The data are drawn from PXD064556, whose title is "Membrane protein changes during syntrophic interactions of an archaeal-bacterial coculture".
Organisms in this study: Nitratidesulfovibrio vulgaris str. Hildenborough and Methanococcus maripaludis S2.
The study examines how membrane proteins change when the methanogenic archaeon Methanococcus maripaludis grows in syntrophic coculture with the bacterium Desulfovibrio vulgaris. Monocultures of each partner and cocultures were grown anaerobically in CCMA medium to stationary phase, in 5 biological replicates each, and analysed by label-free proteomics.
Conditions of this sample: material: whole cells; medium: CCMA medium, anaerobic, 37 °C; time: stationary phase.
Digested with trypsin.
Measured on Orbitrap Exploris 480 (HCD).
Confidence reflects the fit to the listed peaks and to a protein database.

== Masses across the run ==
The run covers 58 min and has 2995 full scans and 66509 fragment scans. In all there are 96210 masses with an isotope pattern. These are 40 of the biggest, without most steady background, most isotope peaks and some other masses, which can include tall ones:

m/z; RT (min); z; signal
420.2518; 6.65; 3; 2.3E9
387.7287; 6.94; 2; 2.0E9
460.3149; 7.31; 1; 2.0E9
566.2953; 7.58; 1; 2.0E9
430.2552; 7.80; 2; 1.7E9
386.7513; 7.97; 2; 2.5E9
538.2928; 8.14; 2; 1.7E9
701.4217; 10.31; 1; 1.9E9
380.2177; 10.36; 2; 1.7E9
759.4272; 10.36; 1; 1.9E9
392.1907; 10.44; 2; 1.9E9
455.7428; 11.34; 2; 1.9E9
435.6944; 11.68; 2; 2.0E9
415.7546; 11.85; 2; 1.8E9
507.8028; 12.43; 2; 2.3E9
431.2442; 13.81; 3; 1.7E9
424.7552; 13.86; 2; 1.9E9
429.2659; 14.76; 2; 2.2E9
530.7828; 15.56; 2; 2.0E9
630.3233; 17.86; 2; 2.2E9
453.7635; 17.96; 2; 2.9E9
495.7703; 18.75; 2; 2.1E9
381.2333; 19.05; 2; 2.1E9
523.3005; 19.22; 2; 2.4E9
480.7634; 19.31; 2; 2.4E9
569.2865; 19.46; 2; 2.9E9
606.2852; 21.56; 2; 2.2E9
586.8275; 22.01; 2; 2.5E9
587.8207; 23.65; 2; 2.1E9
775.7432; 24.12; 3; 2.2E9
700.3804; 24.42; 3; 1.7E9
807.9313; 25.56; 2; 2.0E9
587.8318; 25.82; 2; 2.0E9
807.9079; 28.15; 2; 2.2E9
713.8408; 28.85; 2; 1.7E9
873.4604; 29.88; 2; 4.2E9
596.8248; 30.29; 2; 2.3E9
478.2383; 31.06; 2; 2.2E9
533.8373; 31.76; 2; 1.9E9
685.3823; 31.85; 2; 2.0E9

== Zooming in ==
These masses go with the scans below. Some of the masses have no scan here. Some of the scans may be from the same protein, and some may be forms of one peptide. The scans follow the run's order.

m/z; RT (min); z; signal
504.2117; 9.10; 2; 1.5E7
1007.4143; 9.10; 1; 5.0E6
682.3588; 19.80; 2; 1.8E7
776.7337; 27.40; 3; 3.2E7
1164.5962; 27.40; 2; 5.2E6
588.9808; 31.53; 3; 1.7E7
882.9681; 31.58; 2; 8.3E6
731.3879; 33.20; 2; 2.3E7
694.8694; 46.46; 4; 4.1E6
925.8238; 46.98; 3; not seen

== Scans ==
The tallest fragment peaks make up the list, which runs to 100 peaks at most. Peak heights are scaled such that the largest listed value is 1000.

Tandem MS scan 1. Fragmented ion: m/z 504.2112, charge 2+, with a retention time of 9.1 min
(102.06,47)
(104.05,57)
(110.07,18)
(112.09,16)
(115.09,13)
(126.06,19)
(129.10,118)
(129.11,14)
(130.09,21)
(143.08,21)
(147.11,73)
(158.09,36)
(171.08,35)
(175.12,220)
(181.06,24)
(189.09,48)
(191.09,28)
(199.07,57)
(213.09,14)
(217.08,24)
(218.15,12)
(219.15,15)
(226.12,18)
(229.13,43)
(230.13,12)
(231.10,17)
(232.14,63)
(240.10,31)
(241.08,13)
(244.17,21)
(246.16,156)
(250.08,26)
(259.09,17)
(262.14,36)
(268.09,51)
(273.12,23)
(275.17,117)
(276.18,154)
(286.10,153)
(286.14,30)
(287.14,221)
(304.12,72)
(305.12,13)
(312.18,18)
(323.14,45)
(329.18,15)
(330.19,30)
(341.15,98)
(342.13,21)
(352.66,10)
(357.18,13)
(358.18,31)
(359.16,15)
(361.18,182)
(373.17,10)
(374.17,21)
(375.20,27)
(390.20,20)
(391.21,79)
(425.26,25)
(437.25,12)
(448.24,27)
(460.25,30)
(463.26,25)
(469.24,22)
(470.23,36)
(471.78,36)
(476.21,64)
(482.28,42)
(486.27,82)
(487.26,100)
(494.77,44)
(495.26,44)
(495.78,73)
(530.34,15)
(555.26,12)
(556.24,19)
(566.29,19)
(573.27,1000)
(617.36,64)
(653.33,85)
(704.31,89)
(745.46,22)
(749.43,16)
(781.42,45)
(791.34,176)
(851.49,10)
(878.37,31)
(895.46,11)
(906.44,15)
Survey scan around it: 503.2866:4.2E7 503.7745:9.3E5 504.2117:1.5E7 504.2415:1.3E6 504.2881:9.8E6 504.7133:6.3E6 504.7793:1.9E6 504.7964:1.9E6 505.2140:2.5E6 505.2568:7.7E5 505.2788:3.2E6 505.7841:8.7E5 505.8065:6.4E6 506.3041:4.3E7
Peak annotations: a1 at 102.06 | imm M at 104.05 | imm R-NH3 at 112.09 | imm R at 129.11 | y1-NH3 at 158.09 | y1 at 175.12 | a2 at 189.09 | b2-H2O at 199.07 | internal-PD at 213.09 | b2 at 217.08 | y2 at 232.14 | b3-H2O at 286.10 | y5 2+ at 287.14 | b3 at 304.12 | y6 2+ at 352.66 | y3 at 361.18 | y4 at 476.21 | y5-H2O at 555.26 | y5-NH3 at 556.24 | y5 at 573.27 | y6 at 704.31 | y7 at 791.34 | y8 at 878.37
Likeliest peptide: ESSMPDEGR
Probability: 99%
Protein: Lipoprotein, putative (DVU_2523, Q728S9, Nitratidesulfovibrio vulgaris)

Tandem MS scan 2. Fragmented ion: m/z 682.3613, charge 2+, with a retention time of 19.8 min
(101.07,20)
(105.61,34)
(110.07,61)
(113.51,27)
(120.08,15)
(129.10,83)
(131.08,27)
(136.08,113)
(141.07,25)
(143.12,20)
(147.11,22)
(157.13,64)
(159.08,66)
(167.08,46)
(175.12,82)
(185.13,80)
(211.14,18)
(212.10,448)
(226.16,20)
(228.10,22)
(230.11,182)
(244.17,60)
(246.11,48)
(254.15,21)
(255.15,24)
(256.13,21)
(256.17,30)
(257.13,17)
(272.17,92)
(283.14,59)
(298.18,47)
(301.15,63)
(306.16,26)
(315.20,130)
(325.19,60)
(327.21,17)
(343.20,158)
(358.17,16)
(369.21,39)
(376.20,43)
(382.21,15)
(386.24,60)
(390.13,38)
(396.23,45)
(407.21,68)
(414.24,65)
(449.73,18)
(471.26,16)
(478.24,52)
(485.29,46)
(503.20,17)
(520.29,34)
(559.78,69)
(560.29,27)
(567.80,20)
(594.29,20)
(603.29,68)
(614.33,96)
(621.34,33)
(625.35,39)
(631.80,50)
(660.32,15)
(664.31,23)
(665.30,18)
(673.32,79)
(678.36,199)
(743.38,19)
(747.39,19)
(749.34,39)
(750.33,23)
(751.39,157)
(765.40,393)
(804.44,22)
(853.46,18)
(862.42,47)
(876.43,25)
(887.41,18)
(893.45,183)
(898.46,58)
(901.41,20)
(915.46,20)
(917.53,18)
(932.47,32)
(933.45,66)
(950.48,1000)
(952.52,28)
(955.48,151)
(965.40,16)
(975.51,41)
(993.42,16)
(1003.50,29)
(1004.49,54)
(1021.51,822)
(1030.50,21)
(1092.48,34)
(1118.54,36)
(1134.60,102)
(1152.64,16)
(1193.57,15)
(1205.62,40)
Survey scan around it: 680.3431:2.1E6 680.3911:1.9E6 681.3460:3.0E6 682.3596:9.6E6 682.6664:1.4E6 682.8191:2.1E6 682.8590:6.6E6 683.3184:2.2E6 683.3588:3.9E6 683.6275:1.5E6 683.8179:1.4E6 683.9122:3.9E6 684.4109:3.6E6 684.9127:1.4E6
Peak annotations: imm Q at 101.07 | a2 at 131.08 | b2-H2O at 141.07 | internal-AL-CO at 157.13 | b2 at 159.08 | y1 at 175.12 | internal-AL at 185.13 | b3-H2O at 212.10 | internal-SGT-H2O at 228.10 | b3 at 230.11 | internal-SGT at 246.11 | internal-ALA at 256.17 | internal-AGQ at 257.13 | y2 at 306.16 | a4 at 315.20 | b4-H2O at 325.19 | b4 at 343.20 | a5 at 386.24 | b5-H2O at 396.23 | y3 at 407.21 | b5 at 414.24 | b6 at 471.26 | y4 at 520.29 | y11 2+ at 567.80 | y5 at 621.34 | y6 at 678.36 | y7-H2O at 747.39 | y7 at 765.40 | y8-NH3 at 876.43 | y8 at 893.45 | y9-H2O at 932.47 | y9-NH3 at 933.45 | y9 at 950.48 | y10-H2O at 1003.50 | y10-NH3 at 1004.49 | y10 at 1021.51 | y11 at 1134.60
Likeliest peptide: ASALAGQSGTLTMR
Probability: 99%
Protein: Lipoprotein, putative (DVU_2523, Q728S9, Nitratidesulfovibrio vulgaris)

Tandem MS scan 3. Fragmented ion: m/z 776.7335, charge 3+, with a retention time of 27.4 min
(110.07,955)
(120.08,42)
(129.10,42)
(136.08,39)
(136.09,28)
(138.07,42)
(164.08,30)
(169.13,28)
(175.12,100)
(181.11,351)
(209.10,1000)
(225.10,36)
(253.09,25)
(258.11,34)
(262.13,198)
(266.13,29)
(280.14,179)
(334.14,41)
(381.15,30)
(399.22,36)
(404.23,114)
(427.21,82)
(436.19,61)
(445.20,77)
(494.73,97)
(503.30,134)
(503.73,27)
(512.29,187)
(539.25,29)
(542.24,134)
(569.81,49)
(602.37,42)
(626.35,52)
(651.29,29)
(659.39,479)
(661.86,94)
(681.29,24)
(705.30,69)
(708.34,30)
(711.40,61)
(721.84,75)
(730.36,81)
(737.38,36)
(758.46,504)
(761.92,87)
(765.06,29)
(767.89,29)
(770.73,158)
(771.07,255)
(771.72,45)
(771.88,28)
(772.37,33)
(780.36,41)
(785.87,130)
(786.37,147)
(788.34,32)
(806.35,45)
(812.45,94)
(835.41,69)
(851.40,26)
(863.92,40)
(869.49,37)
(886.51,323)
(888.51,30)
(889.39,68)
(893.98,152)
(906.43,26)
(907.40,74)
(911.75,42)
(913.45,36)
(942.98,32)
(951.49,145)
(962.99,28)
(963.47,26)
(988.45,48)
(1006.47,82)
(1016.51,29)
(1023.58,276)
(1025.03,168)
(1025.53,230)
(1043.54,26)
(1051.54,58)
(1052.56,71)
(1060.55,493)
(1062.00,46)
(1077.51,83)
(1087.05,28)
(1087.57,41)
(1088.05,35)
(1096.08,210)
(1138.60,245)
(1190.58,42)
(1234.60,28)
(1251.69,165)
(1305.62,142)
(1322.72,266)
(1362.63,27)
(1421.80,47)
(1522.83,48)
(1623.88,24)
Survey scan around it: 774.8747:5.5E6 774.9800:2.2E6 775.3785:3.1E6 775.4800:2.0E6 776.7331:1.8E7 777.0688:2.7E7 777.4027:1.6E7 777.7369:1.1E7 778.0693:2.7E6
Peak annotations: imm H at 110.07 | imm F at 120.08 | imm Y at 136.08 | y1 at 175.12 | a2 at 181.11 | b2 at 209.10 | internal-DH-CO at 225.10 | internal-DH at 253.09 | b3-H2O at 262.13 | internal-HQ at 266.13 | b3 at 280.14 | internal-AFD at 334.14 | internal-DHQ at 381.15 | a4 at 399.22 | y4 at 404.23 | b4 at 427.21 | b8-H2O 2+ at 445.20 | b9-H2O 2+ at 494.73 | y5 at 503.30 | b9 2+ at 503.73 | y10 2+ at 512.29 | b10 2+ at 539.25 | b5 at 542.24 | y11 2+ at 569.81 | y6 at 602.37 | y12 2+ at 626.35 | y7 at 659.39 | y13 2+ at 661.86 | b6 at 705.30 | y14 2+ at 711.40 | b13 2+ at 721.84 | y8 at 758.46 | y15 2+ at 761.92 | precursor-H2O 3+ at 770.73 | precursor-NH3 3+ at 771.07 | b14 2+ at 785.87 | b14 2+ iso1 at 786.37 | b7-H2O at 788.34 | b7 at 806.35 | y16 2+ at 812.45 | b15 2+ at 835.41 | b16 2+ at 863.92 | y9-NH3 at 869.49 | y9 at 886.51 | b8-H2O at 889.39 | y17 2+ at 893.98 | b8 at 907.40 | b17 2+ at 913.45 | y18-NH3 2+ at 942.98 | y18 2+ at 951.49 | b18 2+ at 962.99 | b9-H2O at 988.45 | b9 at 1006.47 | y19-NH3 2+ at 1016.51 | y10 at 1023.58 | y19 2+ at 1025.03 | y19 2+ iso1 at 1025.53 | y20-H2O 2+ at 1051.54 | y20 2+ at 1060.55 | b10 at 1077.51 | y11 at 1138.60 | b11 at 1190.58 | y12 at 1251.69 | b12 at 1305.62 | y13 at 1322.72 | y14 at 1421.80 | y15 at 1522.83 | y16 at 1623.88
Likeliest peptide: HAAFDYTTVALDHQVGVVGTAR
Probability: 99%
Protein: Lipoprotein, putative (DVU_2523, Q728S9, Nitratidesulfovibrio vulgaris)

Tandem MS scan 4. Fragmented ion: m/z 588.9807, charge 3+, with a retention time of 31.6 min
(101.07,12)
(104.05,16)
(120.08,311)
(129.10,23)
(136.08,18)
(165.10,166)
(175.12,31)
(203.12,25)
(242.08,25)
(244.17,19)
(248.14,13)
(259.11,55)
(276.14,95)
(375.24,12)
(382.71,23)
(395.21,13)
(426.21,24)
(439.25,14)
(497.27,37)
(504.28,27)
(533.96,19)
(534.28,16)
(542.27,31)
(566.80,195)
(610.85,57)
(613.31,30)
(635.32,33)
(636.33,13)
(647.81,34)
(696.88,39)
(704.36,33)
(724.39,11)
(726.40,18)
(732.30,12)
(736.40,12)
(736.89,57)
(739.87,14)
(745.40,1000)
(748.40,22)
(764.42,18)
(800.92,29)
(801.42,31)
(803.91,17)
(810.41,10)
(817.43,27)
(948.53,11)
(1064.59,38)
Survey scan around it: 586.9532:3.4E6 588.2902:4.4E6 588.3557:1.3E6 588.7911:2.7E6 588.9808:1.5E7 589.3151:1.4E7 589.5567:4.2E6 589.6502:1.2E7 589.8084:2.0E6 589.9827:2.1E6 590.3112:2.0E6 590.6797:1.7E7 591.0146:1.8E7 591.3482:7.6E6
Peak annotations: imm Q at 101.07 | imm F at 120.08 | imm Y at 136.08 | y1 at 175.12 | a2 at 248.14 | b2-NH3 at 259.11 | b2 at 276.14 | y3 at 395.21 | internal-PGDR at 426.21 | y13 3+ at 497.27 | y4 at 542.27 | y10 2+ at 610.85 | y5 at 613.31 | y12 2+ at 696.88 | y6 at 726.40 | y13-H2O 2+ at 736.40 | y13-NH3 2+ at 736.89 | y13 2+ at 745.40 | y14-NH3 2+ at 800.92 | y14-NH3 2+ iso1 at 801.42 | y9 at 1064.59
Likeliest peptide: FQPGDRPLQLAFGYR
Probability: 99%
Protein: Lipoprotein, putative (DVU_2523, Q728S9, Nitratidesulfovibrio vulgaris)
Further peaks fit a co-eluting peptide: TFRDTPVPHDQLAQIMETVR/4 at m/z 589.31, with y3 at 375.24 | y4 at 504.28 | y5 at 635.32 | y6 at 748.40 | b7 at 817.43

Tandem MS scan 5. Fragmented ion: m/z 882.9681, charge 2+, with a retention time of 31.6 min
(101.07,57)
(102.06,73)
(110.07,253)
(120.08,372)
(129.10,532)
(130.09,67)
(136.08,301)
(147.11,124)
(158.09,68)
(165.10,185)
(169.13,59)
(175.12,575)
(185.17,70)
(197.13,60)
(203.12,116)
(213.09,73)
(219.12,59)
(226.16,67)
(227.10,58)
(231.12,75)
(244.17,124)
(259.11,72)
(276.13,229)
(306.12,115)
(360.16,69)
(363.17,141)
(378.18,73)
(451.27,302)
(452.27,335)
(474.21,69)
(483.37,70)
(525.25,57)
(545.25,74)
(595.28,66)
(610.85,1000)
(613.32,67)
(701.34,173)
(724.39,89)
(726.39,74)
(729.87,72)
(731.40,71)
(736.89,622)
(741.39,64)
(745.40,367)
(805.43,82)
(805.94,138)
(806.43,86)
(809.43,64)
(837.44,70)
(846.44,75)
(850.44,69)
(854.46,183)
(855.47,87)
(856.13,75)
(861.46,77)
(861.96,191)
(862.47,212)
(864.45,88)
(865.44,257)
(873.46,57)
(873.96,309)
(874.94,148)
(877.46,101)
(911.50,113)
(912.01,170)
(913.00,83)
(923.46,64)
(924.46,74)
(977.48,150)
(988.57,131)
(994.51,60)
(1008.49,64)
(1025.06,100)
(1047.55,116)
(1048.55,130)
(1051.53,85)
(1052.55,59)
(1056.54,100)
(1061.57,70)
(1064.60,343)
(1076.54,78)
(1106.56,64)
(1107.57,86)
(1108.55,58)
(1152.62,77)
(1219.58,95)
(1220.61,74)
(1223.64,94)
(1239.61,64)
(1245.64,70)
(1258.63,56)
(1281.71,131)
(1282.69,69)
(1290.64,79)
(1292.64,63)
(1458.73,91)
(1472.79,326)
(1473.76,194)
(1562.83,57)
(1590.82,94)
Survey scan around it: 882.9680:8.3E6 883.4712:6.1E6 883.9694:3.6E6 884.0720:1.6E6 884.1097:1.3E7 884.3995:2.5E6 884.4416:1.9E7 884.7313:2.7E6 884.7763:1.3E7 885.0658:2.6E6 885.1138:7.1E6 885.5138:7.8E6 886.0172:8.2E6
The same neutral mass as scan 4, at another charge and at about the same time. Shared peaks include scan 4's b2, y1, y5, y9, y10 2+ and y13 2+.
Peak annotations: imm Q at 101.07 | imm F at 120.08 | imm Y at 136.08 | y1-NH3 at 158.09 | y1 at 175.12 | internal-AF at 219.12 | b2-NH3 at 259.11 | b2 at 276.13 | y3-NH3 at 378.18 | y4-NH3 at 525.25 | y10 2+ at 610.85 | y5 at 613.32 | b6 at 701.34 | y13-NH3 2+ at 736.89 | y13 2+ at 745.40 | y14 2+ at 809.43 | y7 at 854.46 | precursor-H2O 2+ at 873.96 | y9 at 1064.60 | b10 at 1152.62 | y13-NH3 at 1472.79 | a14 at 1562.83 | b14 at 1590.82
Likeliest peptide: FQPGDRPLQLAFGYR
Probability: 99%
Protein: Lipoprotein, putative (DVU_2523, Q728S9, Nitratidesulfovibrio vulgaris)

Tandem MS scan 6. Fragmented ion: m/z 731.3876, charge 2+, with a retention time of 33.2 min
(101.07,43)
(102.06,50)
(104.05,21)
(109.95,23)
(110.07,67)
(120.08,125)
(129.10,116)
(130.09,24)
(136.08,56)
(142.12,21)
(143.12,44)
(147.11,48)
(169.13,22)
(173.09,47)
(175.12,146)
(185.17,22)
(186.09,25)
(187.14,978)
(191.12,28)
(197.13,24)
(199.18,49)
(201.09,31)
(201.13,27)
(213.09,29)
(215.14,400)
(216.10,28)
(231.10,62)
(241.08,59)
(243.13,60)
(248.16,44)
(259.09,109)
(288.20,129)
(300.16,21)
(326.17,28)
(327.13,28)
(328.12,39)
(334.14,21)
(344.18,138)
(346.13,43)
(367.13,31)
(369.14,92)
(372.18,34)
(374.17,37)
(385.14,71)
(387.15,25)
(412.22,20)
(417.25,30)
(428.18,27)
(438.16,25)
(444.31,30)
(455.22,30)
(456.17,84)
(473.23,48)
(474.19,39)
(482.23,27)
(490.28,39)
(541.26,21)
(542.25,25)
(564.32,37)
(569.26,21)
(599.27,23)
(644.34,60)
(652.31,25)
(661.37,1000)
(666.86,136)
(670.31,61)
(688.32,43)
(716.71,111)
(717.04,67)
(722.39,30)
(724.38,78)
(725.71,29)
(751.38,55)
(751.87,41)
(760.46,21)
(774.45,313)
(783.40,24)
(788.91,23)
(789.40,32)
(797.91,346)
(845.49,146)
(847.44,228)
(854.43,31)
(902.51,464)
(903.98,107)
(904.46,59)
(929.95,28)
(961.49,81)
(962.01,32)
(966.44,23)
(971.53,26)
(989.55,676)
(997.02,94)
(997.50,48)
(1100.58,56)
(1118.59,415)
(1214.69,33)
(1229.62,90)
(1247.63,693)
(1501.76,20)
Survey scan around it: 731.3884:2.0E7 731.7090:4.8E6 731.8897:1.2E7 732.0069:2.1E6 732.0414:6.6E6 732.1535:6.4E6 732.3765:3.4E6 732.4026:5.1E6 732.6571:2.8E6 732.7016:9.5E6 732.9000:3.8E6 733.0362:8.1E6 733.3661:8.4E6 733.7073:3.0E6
Peak annotations: imm E at 102.06 | imm F at 120.08 | y1 at 175.12 | a2 at 187.14 | b2-H2O at 197.13 | b2 at 215.14 | internal-SGA at 216.10 | internal-EE-CO at 231.10 | internal-EE-H2O at 241.08 | internal-IE at 243.13 | internal-EE at 259.09 | y2 at 288.20 | b3-H2O at 326.17 | internal-EES-H2O at 328.12 | b3 at 344.18 | internal-EES at 346.13 | internal-IEE at 372.18 | internal-PFE at 374.17 | y3 at 417.25 | b4-H2O at 455.22 | b5-H2O at 542.25 | y4 at 564.32 | b6-H2O at 599.27 | y5-NH3 at 644.34 | y5 at 661.37 | b7-H2O at 670.31 | b7 at 688.32 | y6 at 774.45 | y7 at 845.49 | y8 at 902.51 | y9-H2O at 971.53 | y9 at 989.55 | y10-H2O at 1100.58 | y10 at 1118.59 | y11-H2O at 1229.62 | y11 at 1247.63
Likeliest peptide: TIEESGALPFEIR
Probability: 99%
Protein: Lipoprotein, putative (DVU_2523, Q728S9, Nitratidesulfovibrio vulgaris)

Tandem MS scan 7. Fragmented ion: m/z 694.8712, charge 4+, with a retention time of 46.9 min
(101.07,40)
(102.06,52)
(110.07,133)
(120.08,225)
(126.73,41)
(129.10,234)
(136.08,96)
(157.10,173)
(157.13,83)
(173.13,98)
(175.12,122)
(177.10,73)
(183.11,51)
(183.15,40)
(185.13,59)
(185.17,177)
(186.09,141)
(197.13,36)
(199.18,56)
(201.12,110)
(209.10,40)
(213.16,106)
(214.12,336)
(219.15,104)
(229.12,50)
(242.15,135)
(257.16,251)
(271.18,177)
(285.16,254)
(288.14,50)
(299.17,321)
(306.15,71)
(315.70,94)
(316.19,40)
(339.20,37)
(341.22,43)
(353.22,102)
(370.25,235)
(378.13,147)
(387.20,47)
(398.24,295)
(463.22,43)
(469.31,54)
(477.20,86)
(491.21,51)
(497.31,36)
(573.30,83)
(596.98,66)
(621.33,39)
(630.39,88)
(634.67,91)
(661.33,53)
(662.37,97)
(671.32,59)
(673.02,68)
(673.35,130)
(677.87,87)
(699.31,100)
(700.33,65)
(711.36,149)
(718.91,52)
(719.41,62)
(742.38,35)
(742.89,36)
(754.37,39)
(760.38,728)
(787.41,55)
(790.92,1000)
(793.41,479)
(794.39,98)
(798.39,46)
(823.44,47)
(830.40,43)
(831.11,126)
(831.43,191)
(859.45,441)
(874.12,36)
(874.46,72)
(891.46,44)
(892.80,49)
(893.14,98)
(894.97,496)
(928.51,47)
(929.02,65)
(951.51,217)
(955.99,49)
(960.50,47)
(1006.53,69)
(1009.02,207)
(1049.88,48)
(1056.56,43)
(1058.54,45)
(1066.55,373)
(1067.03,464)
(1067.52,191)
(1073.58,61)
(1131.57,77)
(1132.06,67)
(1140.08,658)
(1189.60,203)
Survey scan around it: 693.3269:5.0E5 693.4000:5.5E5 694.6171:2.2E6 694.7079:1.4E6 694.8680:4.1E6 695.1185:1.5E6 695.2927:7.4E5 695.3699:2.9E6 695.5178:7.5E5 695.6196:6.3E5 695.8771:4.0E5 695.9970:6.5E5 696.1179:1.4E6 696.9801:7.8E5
Peak annotations: imm E at 102.06 | imm H at 110.07 | imm F at 120.08 | a2 at 129.10 | imm Y at 136.08 | b2 at 157.10 | internal-AL-CO at 157.13 | y1 at 175.12 | internal-AL at 185.13 | internal-LV-CO at 185.17 | internal-GGA at 186.09 | internal-DI-CO at 201.12 | internal-AH at 209.10 | internal-LV at 213.16 | b3 at 214.12 | internal-DI at 229.12 | internal-GAL at 242.15 | a4 at 257.16 | b4 at 285.16 | internal-GGAL at 299.17 | y4 2+ at 315.70 | internal-GALV at 341.22 | a5 at 370.25 | internal-FDD at 378.13 | b5 at 398.24 | internal-ELGY at 463.22 | a6 at 469.31 | internal-VFDD at 477.20 | b6 at 497.31 | y13 3+ at 573.30 | y14 3+ at 596.98 | y9 2+ at 621.33 | y4 at 630.39 | y15 3+ at 634.67 | y16 3+ at 673.02 | y16 3+ iso1 at 673.35 | y10 2+ at 677.87 | b14 2+ at 711.36 | y18 3+ at 760.38 | b16-H2O 2+ at 787.41 | y12 2+ at 790.92 | y19 3+ at 793.41 | y20 3+ at 831.11 | y13 2+ at 859.45 | y6-NH3 at 891.46 | y23 3+ at 892.80 | y23 3+ iso1 at 893.14 | y14 2+ at 894.97 | y15 2+ at 951.51 | y16 2+ at 1009.02 | y17 2+ at 1066.55 | y18-NH3 2+ at 1131.57 | y18 2+ at 1140.08 | y19 2+ at 1189.60
Likeliest peptide: VGGALVFDDIAHPELGYLYDIWRR isolated at M+1
Probability: 99%
Protein: Glycosyltransferase-like protein (DVU_2997, Q726V9, Nitratidesulfovibrio vulgaris)

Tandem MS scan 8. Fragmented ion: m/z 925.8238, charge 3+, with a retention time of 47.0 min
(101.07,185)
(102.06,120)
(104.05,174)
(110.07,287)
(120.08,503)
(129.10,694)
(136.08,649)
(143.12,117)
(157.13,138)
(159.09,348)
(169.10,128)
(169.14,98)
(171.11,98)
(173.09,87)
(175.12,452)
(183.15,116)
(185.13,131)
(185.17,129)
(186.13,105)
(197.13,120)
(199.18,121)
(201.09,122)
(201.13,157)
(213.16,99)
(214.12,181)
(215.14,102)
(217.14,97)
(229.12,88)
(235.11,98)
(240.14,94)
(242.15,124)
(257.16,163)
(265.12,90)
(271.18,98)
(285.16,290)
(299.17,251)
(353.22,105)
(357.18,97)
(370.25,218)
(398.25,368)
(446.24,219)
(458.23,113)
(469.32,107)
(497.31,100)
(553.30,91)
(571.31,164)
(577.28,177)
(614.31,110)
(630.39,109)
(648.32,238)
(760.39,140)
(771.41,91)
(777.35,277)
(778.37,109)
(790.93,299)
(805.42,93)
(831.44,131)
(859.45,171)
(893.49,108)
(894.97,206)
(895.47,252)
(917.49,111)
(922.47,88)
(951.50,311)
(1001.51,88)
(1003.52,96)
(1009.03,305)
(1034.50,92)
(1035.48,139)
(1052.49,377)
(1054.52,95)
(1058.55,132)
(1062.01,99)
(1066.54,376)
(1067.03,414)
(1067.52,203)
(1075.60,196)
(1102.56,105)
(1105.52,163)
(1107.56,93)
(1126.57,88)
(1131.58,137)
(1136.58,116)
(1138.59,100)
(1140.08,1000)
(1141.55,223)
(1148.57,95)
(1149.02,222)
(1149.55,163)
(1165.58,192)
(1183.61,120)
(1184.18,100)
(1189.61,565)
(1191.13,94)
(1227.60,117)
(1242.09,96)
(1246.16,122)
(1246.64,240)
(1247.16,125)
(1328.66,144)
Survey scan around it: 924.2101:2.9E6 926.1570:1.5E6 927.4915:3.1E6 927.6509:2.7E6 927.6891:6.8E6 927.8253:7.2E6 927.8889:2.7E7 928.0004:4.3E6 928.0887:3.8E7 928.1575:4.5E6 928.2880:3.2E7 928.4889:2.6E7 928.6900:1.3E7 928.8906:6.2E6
Peak annotations: imm E at 102.06 | imm H at 110.07 | imm F at 120.08 | a2 at 129.10 | imm Y at 136.08 | internal-LG-CO at 143.12 | internal-AL-CO at 157.13 | imm W at 159.09 | internal-LG at 171.11 | y1 at 175.12 | internal-AL at 185.13 | internal-LV-CO at 185.17 | a3 at 186.13 | internal-DI-CO at 201.13 | internal-LV at 213.16 | b3 at 214.12 | internal-DI at 229.12 | internal-GAL at 242.15 | a4 at 257.16 | b4 at 285.16 | internal-GGAL at 299.17 | a5 at 370.25 | b5 at 398.25 | y6-NH3 2+ at 446.24 | a6 at 469.32 | b6 at 497.31 | y4 at 630.39 | y12 2+ at 790.93 | y13 2+ at 859.45 | y14 2+ at 894.97 | y14 2+ iso1 at 895.47 | y15 2+ at 951.50 | y16 2+ at 1009.03 | b11 at 1058.55 | y17 2+ at 1066.54 | y18-NH3 2+ at 1131.58 | y18 2+ at 1140.08 | y19 2+ at 1189.61 | y20 2+ at 1246.16
Likeliest peptide: VGGALVFDDIAHPELGYLYDIWRR
Probability: 99%
Protein: Glycosyltransferase-like protein (DVU_2997, Q726V9, Nitratidesulfovibrio vulgaris)

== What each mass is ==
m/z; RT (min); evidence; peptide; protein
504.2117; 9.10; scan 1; ESSMPDEGR; Lipoprotein, putative (Q728S9)
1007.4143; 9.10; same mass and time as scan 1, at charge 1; ESSMPDEGR; Lipoprotein, putative (Q728S9)
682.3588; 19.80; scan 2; ASALAGQSGTLTMR; Lipoprotein, putative (Q728S9)
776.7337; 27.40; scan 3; HAAFDYTTVALDHQVGVVGTAR; Lipoprotein, putative (Q728S9)
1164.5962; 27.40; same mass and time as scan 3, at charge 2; HAAFDYTTVALDHQVGVVGTAR; Lipoprotein, putative (Q728S9)
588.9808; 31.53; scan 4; FQPGDRPLQLAFGYR; Lipoprotein, putative (Q728S9)
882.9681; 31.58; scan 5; FQPGDRPLQLAFGYR; Lipoprotein, putative (Q728S9)
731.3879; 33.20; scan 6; TIEESGALPFEIR; Lipoprotein, putative (Q728S9)
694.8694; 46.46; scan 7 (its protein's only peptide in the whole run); VGGALVFDDIAHPELGYLYDIWRR isolated at M+1; Glycosyltransferase-like protein (Q726V9) (rests on one peptide)
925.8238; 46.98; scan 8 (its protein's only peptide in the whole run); VGGALVFDDIAHPELGYLYDIWRR; Glycosyltransferase-like protein (Q726V9) (rests on one peptide)

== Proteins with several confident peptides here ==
- Scans 1, 2, 3, 4, 5 and 6: 5 peptides of Lipoprotein, putative (DVU_2523, Q728S9, Nitratidesulfovibrio vulgaris). These scans cover residues 27-62, 103-115, 120-134 and 139-147 of its 158 residues.